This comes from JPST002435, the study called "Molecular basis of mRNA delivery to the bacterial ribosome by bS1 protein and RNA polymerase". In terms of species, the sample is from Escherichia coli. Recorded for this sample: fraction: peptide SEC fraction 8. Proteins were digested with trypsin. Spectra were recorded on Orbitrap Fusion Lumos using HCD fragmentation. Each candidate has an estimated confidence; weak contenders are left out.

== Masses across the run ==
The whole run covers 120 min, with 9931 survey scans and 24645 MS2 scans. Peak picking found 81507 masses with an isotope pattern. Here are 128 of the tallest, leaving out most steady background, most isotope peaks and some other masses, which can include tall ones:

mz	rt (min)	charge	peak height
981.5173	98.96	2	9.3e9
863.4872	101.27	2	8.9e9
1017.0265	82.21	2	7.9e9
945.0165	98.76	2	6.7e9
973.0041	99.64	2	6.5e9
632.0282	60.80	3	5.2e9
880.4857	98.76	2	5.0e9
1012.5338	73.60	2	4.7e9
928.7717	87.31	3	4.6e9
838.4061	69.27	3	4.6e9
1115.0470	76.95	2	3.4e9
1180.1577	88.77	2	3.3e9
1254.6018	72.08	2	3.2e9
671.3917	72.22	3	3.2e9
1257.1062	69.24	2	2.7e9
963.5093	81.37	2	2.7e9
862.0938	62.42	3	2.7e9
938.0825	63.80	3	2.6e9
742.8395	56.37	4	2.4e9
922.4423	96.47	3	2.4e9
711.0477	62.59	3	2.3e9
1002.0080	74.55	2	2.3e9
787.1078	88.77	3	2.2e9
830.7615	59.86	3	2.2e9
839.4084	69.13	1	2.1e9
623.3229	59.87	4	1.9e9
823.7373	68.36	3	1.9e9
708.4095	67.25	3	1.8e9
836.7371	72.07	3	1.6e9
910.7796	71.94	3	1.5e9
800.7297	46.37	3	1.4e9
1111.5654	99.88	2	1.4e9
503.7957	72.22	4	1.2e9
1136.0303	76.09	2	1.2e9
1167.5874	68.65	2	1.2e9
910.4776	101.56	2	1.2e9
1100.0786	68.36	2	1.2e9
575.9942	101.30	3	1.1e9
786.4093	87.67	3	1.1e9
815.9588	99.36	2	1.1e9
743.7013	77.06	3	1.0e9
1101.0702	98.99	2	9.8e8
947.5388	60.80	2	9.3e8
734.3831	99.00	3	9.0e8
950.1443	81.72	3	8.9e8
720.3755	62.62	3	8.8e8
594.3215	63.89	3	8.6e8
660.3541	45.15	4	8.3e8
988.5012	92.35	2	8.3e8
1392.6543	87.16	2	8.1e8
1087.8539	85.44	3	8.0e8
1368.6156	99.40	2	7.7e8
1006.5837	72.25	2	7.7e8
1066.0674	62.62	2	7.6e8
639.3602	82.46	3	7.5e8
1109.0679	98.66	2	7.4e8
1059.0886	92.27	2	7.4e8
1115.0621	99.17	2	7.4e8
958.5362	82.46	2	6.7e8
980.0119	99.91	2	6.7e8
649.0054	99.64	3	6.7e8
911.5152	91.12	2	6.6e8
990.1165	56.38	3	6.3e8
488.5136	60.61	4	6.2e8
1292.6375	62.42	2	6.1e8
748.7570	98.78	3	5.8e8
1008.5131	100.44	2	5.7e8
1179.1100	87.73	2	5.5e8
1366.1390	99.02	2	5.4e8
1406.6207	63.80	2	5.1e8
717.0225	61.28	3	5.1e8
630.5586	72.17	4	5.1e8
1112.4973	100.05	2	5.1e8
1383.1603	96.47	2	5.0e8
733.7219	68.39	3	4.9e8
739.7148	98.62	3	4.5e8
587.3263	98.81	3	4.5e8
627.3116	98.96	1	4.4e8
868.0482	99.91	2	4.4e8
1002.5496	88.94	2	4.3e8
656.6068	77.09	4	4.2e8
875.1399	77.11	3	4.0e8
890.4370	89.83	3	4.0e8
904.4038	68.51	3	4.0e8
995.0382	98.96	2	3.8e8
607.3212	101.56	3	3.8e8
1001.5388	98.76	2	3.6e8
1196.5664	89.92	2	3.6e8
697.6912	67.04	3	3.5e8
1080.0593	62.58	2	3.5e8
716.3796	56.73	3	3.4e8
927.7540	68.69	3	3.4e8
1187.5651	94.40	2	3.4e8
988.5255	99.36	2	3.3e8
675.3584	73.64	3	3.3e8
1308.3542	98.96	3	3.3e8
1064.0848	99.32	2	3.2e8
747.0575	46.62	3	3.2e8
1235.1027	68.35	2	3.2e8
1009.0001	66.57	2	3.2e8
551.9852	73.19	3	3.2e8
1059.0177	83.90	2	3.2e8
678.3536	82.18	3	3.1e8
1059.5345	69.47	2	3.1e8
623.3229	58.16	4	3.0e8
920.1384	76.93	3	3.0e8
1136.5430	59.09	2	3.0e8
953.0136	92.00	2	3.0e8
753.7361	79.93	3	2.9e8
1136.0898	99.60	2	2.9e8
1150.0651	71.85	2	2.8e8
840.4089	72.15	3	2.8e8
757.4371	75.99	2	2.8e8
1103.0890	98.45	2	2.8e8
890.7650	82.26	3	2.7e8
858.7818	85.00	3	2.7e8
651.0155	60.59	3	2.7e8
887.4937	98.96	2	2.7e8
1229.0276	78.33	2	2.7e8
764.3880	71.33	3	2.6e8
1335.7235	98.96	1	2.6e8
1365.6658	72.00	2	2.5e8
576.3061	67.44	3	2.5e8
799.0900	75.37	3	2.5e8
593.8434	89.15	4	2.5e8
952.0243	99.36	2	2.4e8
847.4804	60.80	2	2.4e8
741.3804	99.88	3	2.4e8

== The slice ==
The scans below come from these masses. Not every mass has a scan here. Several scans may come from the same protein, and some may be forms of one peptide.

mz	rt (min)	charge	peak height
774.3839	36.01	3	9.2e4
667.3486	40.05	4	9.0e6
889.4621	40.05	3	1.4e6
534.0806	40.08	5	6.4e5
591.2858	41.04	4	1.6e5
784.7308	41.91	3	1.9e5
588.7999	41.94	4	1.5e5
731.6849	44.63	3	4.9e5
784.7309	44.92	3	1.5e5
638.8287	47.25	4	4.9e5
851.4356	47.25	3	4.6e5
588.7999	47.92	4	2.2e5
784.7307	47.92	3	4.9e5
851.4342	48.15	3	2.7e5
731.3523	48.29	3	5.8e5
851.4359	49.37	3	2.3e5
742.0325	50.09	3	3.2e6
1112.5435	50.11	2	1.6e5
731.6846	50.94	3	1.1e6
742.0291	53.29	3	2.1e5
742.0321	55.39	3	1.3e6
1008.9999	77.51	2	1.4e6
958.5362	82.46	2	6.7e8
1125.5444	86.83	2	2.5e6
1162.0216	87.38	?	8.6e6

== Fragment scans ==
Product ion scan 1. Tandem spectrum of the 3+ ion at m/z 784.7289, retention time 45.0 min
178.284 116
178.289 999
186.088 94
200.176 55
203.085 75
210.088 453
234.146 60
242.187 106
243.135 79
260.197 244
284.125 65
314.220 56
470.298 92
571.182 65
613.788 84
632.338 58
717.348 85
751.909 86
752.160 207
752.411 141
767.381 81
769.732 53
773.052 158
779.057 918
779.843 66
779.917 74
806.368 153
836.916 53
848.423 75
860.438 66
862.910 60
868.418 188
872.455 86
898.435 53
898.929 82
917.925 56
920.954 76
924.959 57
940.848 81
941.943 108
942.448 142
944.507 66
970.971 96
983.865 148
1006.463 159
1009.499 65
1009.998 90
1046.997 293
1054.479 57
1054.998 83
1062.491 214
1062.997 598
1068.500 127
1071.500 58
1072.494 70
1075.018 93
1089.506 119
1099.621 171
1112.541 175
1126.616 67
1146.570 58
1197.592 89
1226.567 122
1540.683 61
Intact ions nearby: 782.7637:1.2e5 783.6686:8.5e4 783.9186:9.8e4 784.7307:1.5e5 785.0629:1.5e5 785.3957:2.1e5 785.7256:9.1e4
Top hit: no confident match

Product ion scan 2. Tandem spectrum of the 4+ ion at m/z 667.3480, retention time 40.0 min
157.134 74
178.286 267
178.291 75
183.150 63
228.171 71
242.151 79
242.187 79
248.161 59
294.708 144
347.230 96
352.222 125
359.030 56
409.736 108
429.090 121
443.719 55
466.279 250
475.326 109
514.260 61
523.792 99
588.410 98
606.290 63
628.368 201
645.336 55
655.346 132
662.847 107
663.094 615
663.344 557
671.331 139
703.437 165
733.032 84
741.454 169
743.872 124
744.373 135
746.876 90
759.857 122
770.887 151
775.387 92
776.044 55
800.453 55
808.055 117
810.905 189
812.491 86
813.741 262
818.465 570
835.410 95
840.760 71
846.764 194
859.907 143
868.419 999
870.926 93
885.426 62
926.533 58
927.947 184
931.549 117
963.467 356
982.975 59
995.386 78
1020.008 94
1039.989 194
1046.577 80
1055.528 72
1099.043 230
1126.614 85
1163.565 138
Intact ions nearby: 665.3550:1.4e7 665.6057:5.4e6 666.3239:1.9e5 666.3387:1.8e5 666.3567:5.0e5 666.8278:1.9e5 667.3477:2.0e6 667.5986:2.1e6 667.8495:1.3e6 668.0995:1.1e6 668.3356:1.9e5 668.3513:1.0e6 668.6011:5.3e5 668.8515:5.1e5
Top hit: KVLESAIANAEHNDGADIDDLKVTK
Probability: 99%
Annotation: b17(2+) 868.419, parent-NH3(4+) 663.094, y7 818.465, parent-NH3(4+) 13C 663.344, y18(2+) 963.467, y23(3+) 813.741, y8(2+) 466.279, y21(2+) 1099.043, b6 628.368, b20(2+) 1039.989, y24(3+) 846.764, b16(2+) 810.905, y17(2+) 927.947, b7 741.454, y6 703.437, y14(2+) 770.887, y5(2+) 294.708, b17-NH3(2+) 859.907, y22(2+) 1163.565, y6(2+) 352.222, y8 931.549, y4 475.326, y7(2+) 409.736, parent-H2O(4+) 662.847, y9(2+) 523.792, y5 588.410, y3 347.230, y15(2+) 835.410, y19(2+) 1020.008, y16(2+) 870.926, b15(2+) 775.387, b14(2+) 746.876, b8 812.491, b11 1126.614, y21(3+) 733.032, y9 1046.577, int. LK 242.187, y20(2+) 1055.528, b2 228.171, b24(3+) 840.760, y14(3+) 514.260, y2 248.161, b9 926.533, y22(3+) 776.044, y12(2+) 645.336, y7-H2O 800.453

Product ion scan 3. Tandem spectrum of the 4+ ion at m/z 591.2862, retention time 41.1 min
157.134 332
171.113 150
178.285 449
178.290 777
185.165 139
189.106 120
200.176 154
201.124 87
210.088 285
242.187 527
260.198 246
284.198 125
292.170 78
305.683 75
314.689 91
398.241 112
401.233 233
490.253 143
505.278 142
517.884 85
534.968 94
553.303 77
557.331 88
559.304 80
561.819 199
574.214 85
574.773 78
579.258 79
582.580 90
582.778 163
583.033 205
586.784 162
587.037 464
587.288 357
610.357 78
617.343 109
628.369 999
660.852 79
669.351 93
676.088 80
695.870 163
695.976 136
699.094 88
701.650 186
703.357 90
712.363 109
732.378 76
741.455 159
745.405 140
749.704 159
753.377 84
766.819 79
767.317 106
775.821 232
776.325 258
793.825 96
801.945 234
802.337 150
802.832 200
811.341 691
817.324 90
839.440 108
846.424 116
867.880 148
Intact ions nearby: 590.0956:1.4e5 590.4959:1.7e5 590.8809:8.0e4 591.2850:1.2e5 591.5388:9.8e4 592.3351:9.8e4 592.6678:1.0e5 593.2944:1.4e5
Top hit: KVLESAIANAEHNDGADIDDLK with an aluminium ion in place of three protons (+23.958 Da) (unlocalised)
Probability: 40%
Annotation: b6 628.369, y15(2+) 811.341, y2-H2O 242.187, y14(2+) 13C 776.325, y2 260.198, y14(2+) 775.821, y15-NH3(2+) 802.832, b20(3+) 701.650, parent-H2O(4+) 586.784, b7 741.455, a2 200.176, y15-H2O(2+) 802.337, y16(2+) 867.880, y4 490.253, y8 846.424, y14-H2O(2+) 13C 767.317, b6(2+) 314.689, b5 557.331, y14-H2O(2+) 766.819, b6-H2O 610.357, b6-H2O(2+) 305.683

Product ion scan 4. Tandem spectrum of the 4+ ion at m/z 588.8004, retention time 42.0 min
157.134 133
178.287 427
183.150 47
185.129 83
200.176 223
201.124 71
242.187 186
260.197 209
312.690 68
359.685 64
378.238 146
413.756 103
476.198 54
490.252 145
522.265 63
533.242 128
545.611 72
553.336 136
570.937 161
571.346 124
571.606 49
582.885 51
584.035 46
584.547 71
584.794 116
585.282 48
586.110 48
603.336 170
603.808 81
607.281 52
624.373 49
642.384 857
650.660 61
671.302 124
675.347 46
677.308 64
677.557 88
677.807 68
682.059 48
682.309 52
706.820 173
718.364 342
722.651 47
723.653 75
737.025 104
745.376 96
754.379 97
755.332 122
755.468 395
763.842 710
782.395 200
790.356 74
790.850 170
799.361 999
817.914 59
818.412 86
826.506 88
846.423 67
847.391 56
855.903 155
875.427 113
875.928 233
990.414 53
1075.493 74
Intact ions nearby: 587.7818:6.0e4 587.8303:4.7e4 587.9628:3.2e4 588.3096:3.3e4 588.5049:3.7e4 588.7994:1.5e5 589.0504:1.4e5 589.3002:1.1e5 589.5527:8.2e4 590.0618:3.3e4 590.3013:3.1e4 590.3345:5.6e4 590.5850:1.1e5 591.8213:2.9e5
Top hit: KVLE[Methyl]SAIANAEHNDGADIDDLK
Probability: 45%
Also possible: K[Methyl]VLESAIANAEHNDGADIDDLK (confidence 40%)
Annotation, assuming the first: y15(2+) 799.361, b6 642.384, y14(2+) 763.842, b7 755.468, y6 718.364, b17(2+) 13C 875.928, a2 200.176, y2 260.197, b15(2+) 782.395, y2-H2O 242.187, y13(2+) 706.820, y15-NH3(2+) 790.850, y5 603.336, y16(3+) 570.937, y16(2+) 855.903, b7(2+) 378.238, y4 490.252, b5-H2O 553.336, int. AI-CO 157.134, y15(3+) 533.242, b5 571.346, y12(2+) 671.302, y14-NH3(2+) 755.332, parent-NH3(4+) 13C 584.794, b17(2+) 875.427, b8(2+) 413.756, b14-NH3(2+) 745.376, b8 826.506, b16(2+) 13C 818.412, int. AI 185.129, y10 1075.493, y15-H2O(2+) 790.356, b16(3+) 545.611, parent-NH3(4+) 584.547, b6-H2O(2+) 312.690, y8 846.423, y6(2+) 359.685, b16(2+) 817.914, y16-NH3(2+) 847.391, b6-H2O 624.373

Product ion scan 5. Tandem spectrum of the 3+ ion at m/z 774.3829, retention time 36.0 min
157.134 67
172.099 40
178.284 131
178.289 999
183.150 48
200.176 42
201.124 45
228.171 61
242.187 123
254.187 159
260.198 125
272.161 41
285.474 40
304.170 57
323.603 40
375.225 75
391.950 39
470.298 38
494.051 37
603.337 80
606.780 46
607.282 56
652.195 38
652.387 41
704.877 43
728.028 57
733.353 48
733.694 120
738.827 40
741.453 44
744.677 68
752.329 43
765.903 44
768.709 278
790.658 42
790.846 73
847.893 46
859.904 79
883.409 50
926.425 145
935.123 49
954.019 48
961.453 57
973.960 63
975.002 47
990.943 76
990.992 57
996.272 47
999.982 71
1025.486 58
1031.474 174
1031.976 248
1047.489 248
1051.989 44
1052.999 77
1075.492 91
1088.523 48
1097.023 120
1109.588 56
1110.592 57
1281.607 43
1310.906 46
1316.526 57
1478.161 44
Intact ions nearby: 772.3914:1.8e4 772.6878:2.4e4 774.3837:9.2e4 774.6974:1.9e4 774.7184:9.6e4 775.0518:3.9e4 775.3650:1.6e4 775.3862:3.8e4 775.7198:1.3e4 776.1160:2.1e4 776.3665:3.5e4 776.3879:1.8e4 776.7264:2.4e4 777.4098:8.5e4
Relative to scan 2, this peptide measures about 345.24 Da lighter. Recurring here: that scan's b2 and b7. Shifted by that mass, divided by the ion's charge: scan 2's y18(2+) to 790.846 (y15(2+) here), y21(2+) to 926.425 (y18(2+) here), y22(2+) to 990.943 (y19(2+) here).
Top hit: KVLESAIAN[Ammonia-loss]AEHNDGADIDDLK
Probability: 70%
Annotation: parent-NH3(3+) 768.709, b20(2+) 13C 1031.976, y20(2+) 1047.489, b20(2+) 1031.474, y18(2+) 926.425, y2 260.198, y2-H2O 242.187, y21(2+) 1097.023, y10 1075.492, y5 603.337, b17(2+) 859.904, y19(2+) 990.943, y3 375.225, y15(2+) 790.846, b19(2+) 973.960, b2 228.171, b11 13C 1110.592, y9 961.453, b11 1109.588, y11(2+) 13C 607.282, y11(2+) 606.780, b7 741.453, a2 200.176, int. SAI 272.161, b4 470.298

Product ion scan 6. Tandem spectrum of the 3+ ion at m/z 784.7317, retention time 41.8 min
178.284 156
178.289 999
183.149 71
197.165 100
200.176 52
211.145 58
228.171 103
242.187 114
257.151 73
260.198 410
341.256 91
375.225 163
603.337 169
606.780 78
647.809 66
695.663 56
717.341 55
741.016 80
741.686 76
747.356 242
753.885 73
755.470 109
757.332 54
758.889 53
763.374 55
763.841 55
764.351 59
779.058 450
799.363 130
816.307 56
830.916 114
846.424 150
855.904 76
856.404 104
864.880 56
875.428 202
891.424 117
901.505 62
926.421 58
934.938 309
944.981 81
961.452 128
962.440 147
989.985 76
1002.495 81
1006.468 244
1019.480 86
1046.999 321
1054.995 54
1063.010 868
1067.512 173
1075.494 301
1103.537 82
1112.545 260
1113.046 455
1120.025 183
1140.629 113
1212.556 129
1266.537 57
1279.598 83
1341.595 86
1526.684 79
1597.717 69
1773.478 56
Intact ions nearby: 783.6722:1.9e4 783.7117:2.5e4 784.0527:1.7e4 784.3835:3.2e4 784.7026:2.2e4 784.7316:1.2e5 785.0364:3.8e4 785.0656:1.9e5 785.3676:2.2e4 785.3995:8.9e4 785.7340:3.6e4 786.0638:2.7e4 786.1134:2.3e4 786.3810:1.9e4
Top hit: KVLE[Methyl]SAIANAEHNDGADIDDLK
Probability: 90%
Annotation: y20(2+) 1063.010, y21(2+) 13C 1113.046, parent-NH3(3+) 779.058, y2 260.198, b20(2+) 1046.999, y18(2+) 934.938, y10 1075.494, y21(2+) 1112.545, y19(2+) 1006.468, b17(2+) 875.428, y5 603.337, y3 375.225, y8 846.424, y15(2+) 799.363, y11 1212.556, y9 961.452, y17(2+) 891.424, y2-H2O 242.187, b11 1140.629, b7 755.470, y16(2+) 13C 856.404, b2 228.171, b3 341.256, y12 1341.595, b21(2+) 1103.537, y14 1526.684, y11(2+) 606.780, y16(2+) 855.904, b14(2+) 753.885, int. LE[Methyl] 257.151, y15 1597.717, b2-NH3 211.145, y18-NH3(2+) 926.421, y14(2+) 763.841, a2 200.176

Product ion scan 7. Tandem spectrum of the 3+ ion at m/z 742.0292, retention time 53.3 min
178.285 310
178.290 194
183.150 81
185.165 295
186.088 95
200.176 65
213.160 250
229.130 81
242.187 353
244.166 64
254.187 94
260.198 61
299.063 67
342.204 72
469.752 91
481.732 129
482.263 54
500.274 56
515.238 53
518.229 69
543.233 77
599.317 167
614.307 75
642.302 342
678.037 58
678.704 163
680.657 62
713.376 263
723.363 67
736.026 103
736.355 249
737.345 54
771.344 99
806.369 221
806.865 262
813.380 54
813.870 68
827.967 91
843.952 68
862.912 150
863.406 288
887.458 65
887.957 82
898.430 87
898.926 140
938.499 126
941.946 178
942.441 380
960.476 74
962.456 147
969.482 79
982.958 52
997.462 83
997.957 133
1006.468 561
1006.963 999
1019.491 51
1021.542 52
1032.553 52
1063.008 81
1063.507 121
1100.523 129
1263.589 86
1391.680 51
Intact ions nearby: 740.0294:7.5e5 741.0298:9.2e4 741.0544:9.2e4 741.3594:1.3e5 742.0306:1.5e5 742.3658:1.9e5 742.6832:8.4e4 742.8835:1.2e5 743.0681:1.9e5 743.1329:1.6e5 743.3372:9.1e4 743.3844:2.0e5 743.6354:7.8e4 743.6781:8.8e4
Top hit: no reliable match

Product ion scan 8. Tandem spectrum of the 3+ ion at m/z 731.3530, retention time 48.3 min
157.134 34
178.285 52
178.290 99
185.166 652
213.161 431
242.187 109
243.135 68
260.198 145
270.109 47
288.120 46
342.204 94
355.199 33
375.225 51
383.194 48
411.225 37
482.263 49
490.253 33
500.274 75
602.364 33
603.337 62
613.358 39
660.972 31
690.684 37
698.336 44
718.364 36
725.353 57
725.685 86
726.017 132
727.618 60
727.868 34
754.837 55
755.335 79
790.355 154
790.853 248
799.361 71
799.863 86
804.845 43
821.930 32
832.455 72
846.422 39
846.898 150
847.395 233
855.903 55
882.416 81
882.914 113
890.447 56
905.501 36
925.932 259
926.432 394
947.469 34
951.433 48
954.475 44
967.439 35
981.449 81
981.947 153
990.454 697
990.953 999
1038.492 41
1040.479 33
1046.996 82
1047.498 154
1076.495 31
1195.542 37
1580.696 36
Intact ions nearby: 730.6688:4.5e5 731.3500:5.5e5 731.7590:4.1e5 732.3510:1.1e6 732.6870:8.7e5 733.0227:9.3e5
Top hit: VLESAIANAE[Dehydrated]HNDGADIDDLK
Probability: 50%
Also possible: VLESAIANAEHND[Dehydrated]GADIDDLK (confidence 40%)
Annotation, assuming the first: y19(2+) 13C 990.953, y19(2+) 990.454, a2 185.166, b2 213.161, y18(2+) 13C 926.432, y18(2+) 925.932, y15(2+) 13C 790.853, y16(2+) 13C 847.395, y15(2+) 790.355, y20(2+) 13C 1047.498, y19-NH3(2+) 981.947, y16(2+) 846.898, y2 260.198, parent-NH3(3+) 13C 726.017, y17(2+) 13C 882.914, y2-H2O 242.187, b3 342.204, parent-NH3(3+) 725.685, y20(2+) 1046.996, y19-H2O(2+) 981.449, y17(2+) 882.416, y14(2+) 13C 755.335, b5 500.274, int. LE 243.135, y5 603.337, parent-H2O(3+) 725.353, y14(2+) 754.837, y3 375.225, b5-H2O 482.263, int. ESA-H2O 270.109, int. ESA 288.120, y20(3+) 698.336, y20-NH3(2+) 1038.492, b6 613.358, y8 846.422, b4-H2O 411.225, y6 718.364, y4 490.253

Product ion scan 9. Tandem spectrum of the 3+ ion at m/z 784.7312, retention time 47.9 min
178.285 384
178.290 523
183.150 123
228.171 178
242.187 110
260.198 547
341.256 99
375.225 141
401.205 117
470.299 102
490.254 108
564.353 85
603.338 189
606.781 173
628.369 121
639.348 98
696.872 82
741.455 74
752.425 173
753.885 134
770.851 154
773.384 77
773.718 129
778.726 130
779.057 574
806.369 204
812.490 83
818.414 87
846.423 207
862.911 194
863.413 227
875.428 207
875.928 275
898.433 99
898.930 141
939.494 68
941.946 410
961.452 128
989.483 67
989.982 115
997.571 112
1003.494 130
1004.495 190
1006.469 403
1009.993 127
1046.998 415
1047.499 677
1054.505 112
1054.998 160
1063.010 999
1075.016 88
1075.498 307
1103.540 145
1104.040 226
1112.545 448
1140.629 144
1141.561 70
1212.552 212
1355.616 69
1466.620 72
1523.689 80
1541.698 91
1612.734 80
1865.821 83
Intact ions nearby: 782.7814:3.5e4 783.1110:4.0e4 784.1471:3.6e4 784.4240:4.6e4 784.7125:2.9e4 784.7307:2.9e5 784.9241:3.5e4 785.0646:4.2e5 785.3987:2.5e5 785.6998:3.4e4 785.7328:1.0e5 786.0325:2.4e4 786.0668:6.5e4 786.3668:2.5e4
Same precursor as scan 6, but 6 min later. A modification may sit on another residue here, which would move the fragments between the two sites. The peaks in common include that scan's y8, y9, y10, y11, y11(2+), y19(2+), y20(2+) and y21(2+).
Top hit: KVLESAIANAE[Methyl]HNDGADIDDLK
Probability: 90%
Annotation: y20(2+) 1063.010, b20(2+) 13C 1047.499, parent-NH3(3+) 779.057, y2 260.198, y21(2+) 1112.545, b20(2+) 1046.998, y18(2+) 941.946, y19(2+) 1006.469, y10 1075.498, b17(2+) 13C 875.928, y16(2+) 13C 863.413, y21-NH3(2+) 1104.040, y11 1212.552, y8 846.423, b17(2+) 875.428, y15(2+) 806.369, y16(2+) 862.911, y5 603.338, b2 228.171, y11(2+) 606.781, y20-NH3(2+) 13C 1054.998, y14(2+) 770.851, b21(2+) 1103.540, b11 1140.629, y17(2+) 13C 898.930, y3 375.225, b14(2+) 753.885, parent-H2O(3+) 778.726, y9 961.452, b6 628.369, int. LESA 401.205, b19(2+) 13C 989.982, b10 997.571, y20-NH3(2+) 1054.505, y2-H2O 242.187, y4 490.254, b4 470.299, b3 341.256, y17(2+) 898.433, b12(2+) 639.348, b8 812.490, b15-H2O(2+) 773.384, b7 741.455, y12 1355.616, b19(2+) 989.483

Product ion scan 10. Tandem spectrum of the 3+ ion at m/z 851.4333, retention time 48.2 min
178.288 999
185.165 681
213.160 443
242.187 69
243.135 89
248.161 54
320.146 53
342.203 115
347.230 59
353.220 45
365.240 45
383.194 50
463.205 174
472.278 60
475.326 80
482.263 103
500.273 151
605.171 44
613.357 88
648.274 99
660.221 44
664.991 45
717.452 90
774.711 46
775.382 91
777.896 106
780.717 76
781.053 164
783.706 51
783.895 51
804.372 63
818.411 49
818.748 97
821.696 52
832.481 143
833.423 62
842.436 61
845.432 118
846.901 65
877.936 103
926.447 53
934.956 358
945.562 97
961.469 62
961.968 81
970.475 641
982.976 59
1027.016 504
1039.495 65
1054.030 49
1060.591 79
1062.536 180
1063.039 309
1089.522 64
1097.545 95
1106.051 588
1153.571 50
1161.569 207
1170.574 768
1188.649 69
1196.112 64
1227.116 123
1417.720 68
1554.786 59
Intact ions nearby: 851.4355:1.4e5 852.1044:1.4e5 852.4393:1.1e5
Top hit: not identified

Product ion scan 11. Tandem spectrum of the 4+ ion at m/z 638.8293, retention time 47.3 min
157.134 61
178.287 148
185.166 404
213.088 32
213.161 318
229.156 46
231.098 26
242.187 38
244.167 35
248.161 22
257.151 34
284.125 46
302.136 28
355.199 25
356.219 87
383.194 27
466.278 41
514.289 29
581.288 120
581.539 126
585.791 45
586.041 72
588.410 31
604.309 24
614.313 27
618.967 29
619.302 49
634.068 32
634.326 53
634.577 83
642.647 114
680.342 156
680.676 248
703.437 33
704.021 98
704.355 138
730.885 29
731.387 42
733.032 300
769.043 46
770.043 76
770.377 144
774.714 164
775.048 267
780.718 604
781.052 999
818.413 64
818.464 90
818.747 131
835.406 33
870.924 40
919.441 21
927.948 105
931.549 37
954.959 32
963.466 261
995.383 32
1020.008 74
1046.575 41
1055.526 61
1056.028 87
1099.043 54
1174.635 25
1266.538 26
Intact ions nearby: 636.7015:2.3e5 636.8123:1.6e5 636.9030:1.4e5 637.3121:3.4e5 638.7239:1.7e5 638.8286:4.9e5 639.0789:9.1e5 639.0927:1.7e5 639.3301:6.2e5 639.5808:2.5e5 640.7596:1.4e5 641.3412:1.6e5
Relative to scan 2, this peptide measures about 114.07 Da lighter. The peaks in common include that scan's y15(2+), y16(2+), y17(2+), y18(2+), y19(2+), y20(2+), y21(2+) and y21(3+). Moved by the same mass: scan 2's b6 to 514.289 (b5 here).
Top hit: VLE[Methyl]SAIANAEHNDGADIDDLKVTK
Probability: 90%
Annotation: y22(3+) 13C 781.052, y22(3+) 780.718, a2 185.166, b2 213.161, y21(3+) 733.032, y18(2+) 963.466, y19(3+) 13C 680.676, y19(3+) 680.342, y20(3+) 13C 704.355, y23(3+) 13C 818.747, y18(3+) 642.647, y17(2+) 927.948, y20(3+) 704.021, y7 818.464, y20(2+) 13C 1056.028, b3 356.219, parent-NH3(4+) 634.577, y19(2+) 1020.008, y22(4+) 13C 586.041, y23(3+) 818.413, y20(2+) 1055.526, y21(2+) 1099.043, parent-H2O(4+) 634.326, y17(3+) 13C 619.302, int. LE[Methyl]-CO 229.156, int. E[Methyl]SA-H2O 284.125, b22(3+) 769.043, y22(4+) 585.791, y9 1046.575, y8(2+) 466.278, y16(2+) 870.924, int. LK 242.187, y8 931.549, int. LE[Methyl] 257.151, y6 703.437, y15(2+) 835.406, int. E[Methyl]S-H2O 213.088, y18-NH3(2+) 954.959, y5 588.410, b5 514.289, y17(3+) 618.967, int. E[Methyl]SA 302.136, int. E[Methyl]S 231.098, y11 1174.635, y2 248.161, y17-NH3(2+) 919.441

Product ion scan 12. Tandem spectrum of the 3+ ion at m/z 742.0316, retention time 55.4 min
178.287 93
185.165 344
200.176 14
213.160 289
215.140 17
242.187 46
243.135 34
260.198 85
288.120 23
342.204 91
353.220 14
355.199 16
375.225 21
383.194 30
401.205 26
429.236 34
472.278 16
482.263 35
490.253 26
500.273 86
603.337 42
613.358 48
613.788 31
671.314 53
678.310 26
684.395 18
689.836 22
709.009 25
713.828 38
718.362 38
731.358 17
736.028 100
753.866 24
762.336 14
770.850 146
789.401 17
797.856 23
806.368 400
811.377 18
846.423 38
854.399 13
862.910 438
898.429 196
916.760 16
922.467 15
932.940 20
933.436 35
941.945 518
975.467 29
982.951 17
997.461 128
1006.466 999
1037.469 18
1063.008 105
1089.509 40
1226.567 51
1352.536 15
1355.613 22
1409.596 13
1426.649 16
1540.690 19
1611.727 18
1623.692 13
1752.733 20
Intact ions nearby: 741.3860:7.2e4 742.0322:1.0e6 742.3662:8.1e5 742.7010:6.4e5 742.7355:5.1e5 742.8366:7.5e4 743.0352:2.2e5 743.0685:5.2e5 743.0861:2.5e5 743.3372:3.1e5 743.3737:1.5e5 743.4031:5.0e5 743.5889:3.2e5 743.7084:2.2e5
Top hit: none found

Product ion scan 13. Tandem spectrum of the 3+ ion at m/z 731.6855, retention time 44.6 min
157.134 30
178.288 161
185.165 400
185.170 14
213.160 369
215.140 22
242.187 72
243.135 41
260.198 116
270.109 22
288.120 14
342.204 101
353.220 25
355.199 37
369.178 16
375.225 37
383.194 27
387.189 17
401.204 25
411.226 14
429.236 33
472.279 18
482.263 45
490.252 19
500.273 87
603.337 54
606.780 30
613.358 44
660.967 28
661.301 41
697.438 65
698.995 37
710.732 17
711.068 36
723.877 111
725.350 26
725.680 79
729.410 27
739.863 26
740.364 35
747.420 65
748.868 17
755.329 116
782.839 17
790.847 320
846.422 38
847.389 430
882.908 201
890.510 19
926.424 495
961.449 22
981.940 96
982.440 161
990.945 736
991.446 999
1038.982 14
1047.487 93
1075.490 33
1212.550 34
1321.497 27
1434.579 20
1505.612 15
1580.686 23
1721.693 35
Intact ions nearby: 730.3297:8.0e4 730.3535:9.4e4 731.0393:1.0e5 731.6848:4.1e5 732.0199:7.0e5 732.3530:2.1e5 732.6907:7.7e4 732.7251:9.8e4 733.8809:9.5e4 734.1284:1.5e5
Against scan 9, the neutral mass is about 159.14 Da lighter. The peaks in common include that scan's y3, y4, y5, y8, y9, y10, y11 and y11(2+).
Top hit: VLESAIAN[Ammonia-loss]AEHNDGADIDDLK
Probability: 70%
Annotation: y19(2+) 13C 991.446, y19(2+) 990.945, y18(2+) 926.424, y16(2+) 847.389, a2 185.165, b2 213.160, y15(2+) 790.847, y17(2+) 882.908, y19-NH3(2+) 982.440, y14(2+) 755.329, y2 260.198, b3 342.204, y19-H2O(2+) 981.940, y20(2+) 1047.487, b5 500.273, parent-H2O(3+) 725.680, y2-H2O 242.187, y5 603.337, b5-H2O 482.263, b6 613.358, y19(3+) 13C 661.301, int. LE 243.135, y8 846.422, y3 375.225, y11 1212.550, b4 429.236, y10 1075.490, y11(2+) 606.780, y19(3+) 660.967, int. LESA 401.204, y15 1580.686, int. ESA-H2O 270.109, int. LE-CO 215.140, y9 961.449, y4 490.252, a5 472.279, b4-H2O 411.226, int. ESA 288.120, y20-NH3(2+) 1038.982

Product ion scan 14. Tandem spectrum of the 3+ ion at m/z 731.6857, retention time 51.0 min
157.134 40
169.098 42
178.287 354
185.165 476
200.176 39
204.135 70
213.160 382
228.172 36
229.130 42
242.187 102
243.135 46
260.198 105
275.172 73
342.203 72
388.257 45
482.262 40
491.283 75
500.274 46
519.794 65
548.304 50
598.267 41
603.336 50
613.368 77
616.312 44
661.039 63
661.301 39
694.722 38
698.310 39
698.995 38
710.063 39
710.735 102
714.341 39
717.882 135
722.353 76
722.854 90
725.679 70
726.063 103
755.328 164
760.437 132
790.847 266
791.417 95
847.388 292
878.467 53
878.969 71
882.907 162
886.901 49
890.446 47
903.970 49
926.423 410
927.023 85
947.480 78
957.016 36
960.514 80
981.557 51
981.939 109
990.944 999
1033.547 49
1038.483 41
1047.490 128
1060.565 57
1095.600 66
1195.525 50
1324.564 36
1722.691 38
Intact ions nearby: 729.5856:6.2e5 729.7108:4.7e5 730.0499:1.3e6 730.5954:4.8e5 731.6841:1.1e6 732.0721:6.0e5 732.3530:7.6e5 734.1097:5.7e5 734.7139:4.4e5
Top hit: VLESAIANAEHN[Ammonia-loss]DGADIDDLK
Probability: 65%
Annotation: y19(2+) 990.944, a2 185.165, y18(2+) 926.423, b2 213.160, y16(2+) 847.388, y15(2+) 790.847, y14(2+) 755.328, y17(2+) 882.907, y20(2+) 1047.490, y19-H2O(2+) 981.939, y2 260.198, y2-H2O 242.187, b3 342.203, parent-H2O(3+) 725.679, y5 603.336, y11 1195.525, int. LE 243.135, b5 500.274, y20-H2O(2+) 1038.483, y11(2+) 598.267, b5-H2O 482.262, y13(2+) 698.310, y12 1324.564

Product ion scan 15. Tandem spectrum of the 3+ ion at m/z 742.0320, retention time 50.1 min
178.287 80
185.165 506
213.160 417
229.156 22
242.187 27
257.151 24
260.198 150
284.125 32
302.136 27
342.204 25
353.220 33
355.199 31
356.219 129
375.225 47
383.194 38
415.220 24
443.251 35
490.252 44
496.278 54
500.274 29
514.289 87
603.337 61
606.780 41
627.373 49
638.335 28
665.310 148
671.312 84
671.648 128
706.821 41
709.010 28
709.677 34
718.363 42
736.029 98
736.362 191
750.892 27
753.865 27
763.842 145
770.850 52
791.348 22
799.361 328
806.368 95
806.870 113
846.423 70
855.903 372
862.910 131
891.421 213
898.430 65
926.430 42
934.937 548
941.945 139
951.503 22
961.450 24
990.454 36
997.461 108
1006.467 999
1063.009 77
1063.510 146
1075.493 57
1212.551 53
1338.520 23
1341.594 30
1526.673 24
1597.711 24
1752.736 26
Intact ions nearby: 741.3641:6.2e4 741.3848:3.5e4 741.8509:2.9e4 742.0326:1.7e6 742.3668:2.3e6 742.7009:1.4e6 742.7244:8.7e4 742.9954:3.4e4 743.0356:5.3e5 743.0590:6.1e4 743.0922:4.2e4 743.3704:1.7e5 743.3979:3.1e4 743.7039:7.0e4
Relative to scan 9, the neutral mass is about 128.10 Da lighter. Shared peaks include scan 9's y5, y8, y9, y10, y11, y11(2+), y19(2+) and y20(2+). Moved by the same mass: scan 9's b3 to 213.160 (b2 here).
Top hit: VLE[Methyl]SAIANAEHNDGADIDDLK
Probability: 90%
Annotation: y19(2+) 1006.467, y18(2+) 934.937, a2 185.165, b2 213.160, y16(2+) 855.903, y15(2+) 799.361, y17(2+) 891.421, parent-NH3(3+) 736.362, y2 260.198, y20(2+) 13C 1063.510, y14(2+) 763.842, b3 356.219, y19(3+) 13C 671.648, y19-H2O(2+) 997.461, parent-H2O(3+) 736.029, b5 514.289, y19(3+) 671.312, y20(2+) 1063.009, y8 846.423, y5 603.337, y10 1075.493, b5-H2O 496.278, y11 1212.551, b6 627.373, y3 375.225, y4 490.252, y18-NH3(2+) 926.430, y6 718.363, y11(2+) 606.780, y13(2+) 706.821, b4 443.251, int. E[Methyl]SA-H2O 284.125, y12 1341.594, y20(3+) 709.010, y2-H2O 242.187, int. E[Methyl]SA 302.136, b15(2+) 753.865, y15 1597.711, y9 961.450, y14 1526.673, int. LE[Methyl] 257.151, int. LE[Methyl]SA 415.220, int. LE[Methyl]-CO 229.156

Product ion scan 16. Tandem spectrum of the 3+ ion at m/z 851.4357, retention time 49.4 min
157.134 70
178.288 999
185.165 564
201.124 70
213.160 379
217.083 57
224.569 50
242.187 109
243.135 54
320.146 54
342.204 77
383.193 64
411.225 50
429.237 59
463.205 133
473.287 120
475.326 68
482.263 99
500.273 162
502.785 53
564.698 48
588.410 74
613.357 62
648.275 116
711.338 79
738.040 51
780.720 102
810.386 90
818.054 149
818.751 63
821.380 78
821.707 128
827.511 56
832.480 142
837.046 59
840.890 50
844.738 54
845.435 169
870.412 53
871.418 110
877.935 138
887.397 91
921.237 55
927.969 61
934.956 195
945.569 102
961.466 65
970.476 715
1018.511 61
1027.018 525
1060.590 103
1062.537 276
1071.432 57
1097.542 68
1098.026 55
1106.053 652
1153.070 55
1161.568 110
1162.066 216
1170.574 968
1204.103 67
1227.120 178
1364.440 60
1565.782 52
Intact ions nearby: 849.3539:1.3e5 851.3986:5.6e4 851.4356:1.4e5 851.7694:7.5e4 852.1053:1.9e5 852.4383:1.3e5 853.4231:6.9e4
Top hit: no peptide assigned

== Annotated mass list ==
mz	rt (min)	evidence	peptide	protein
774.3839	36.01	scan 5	KVLESAIAN[Ammonia-loss]AEHNDGADIDDLK (uncertain)	rplV, if the peptide is right
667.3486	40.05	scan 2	KVLESAIANAEHNDGADIDDLKVTK	rplV
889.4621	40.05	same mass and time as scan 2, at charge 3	KVLESAIANAEHNDGADIDDLKVTK	rplV
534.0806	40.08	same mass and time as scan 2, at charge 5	KVLESAIANAEHNDGADIDDLKVTK	rplV
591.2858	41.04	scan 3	KVLESAIANAEHNDGADIDDLK with an aluminium ion in place of three protons (+23.958 Da); the site is not settled (only a guess)	rplV, if the peptide is right
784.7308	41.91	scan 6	KVLE[Methyl]SAIANAEHNDGADIDDLK	rplV
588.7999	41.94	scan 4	KVLE[Methyl]SAIANAEHNDGADIDDLK (site uncertain)	rplV
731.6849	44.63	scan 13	VLESAIAN[Ammonia-loss]AEHNDGADIDDLK (uncertain)	rplV, if the peptide is right
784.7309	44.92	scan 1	not assigned	-
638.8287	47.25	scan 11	VLE[Methyl]SAIANAEHNDGADIDDLKVTK	rplV
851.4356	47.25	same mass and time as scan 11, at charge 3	VLE[Methyl]SAIANAEHNDGADIDDLKVTK	rplV
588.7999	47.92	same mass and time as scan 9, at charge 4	KVLESAIANAE[Methyl]HNDGADIDDLK	rplV
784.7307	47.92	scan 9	KVLESAIANAE[Methyl]HNDGADIDDLK	rplV
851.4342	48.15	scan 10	not assigned	-
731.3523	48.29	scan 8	VLESAIANAE[Dehydrated]HNDGADIDDLK (site uncertain)	rplV
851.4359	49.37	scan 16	not assigned	-
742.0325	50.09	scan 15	VLE[Methyl]SAIANAEHNDGADIDDLK	rplV
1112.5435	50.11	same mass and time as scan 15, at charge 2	VLE[Methyl]SAIANAEHNDGADIDDLK	rplV
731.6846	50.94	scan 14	VLESAIANAEHN[Ammonia-loss]DGADIDDLK (uncertain)	rplV, if the peptide is right
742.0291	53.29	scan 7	not assigned	-
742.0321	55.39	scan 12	not assigned	-
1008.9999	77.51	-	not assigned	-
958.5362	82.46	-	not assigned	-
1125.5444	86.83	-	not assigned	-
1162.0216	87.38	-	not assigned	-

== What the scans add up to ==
- Scans 2, 4, 6, 8, 9, 11 and 15: 4 peptides of Large ribosomal subunit protein uL22 (rplV, P61177). These scans cover residues 49-73 of its 110 residues. Scans 3, 5, 13 and 14 may belong here too.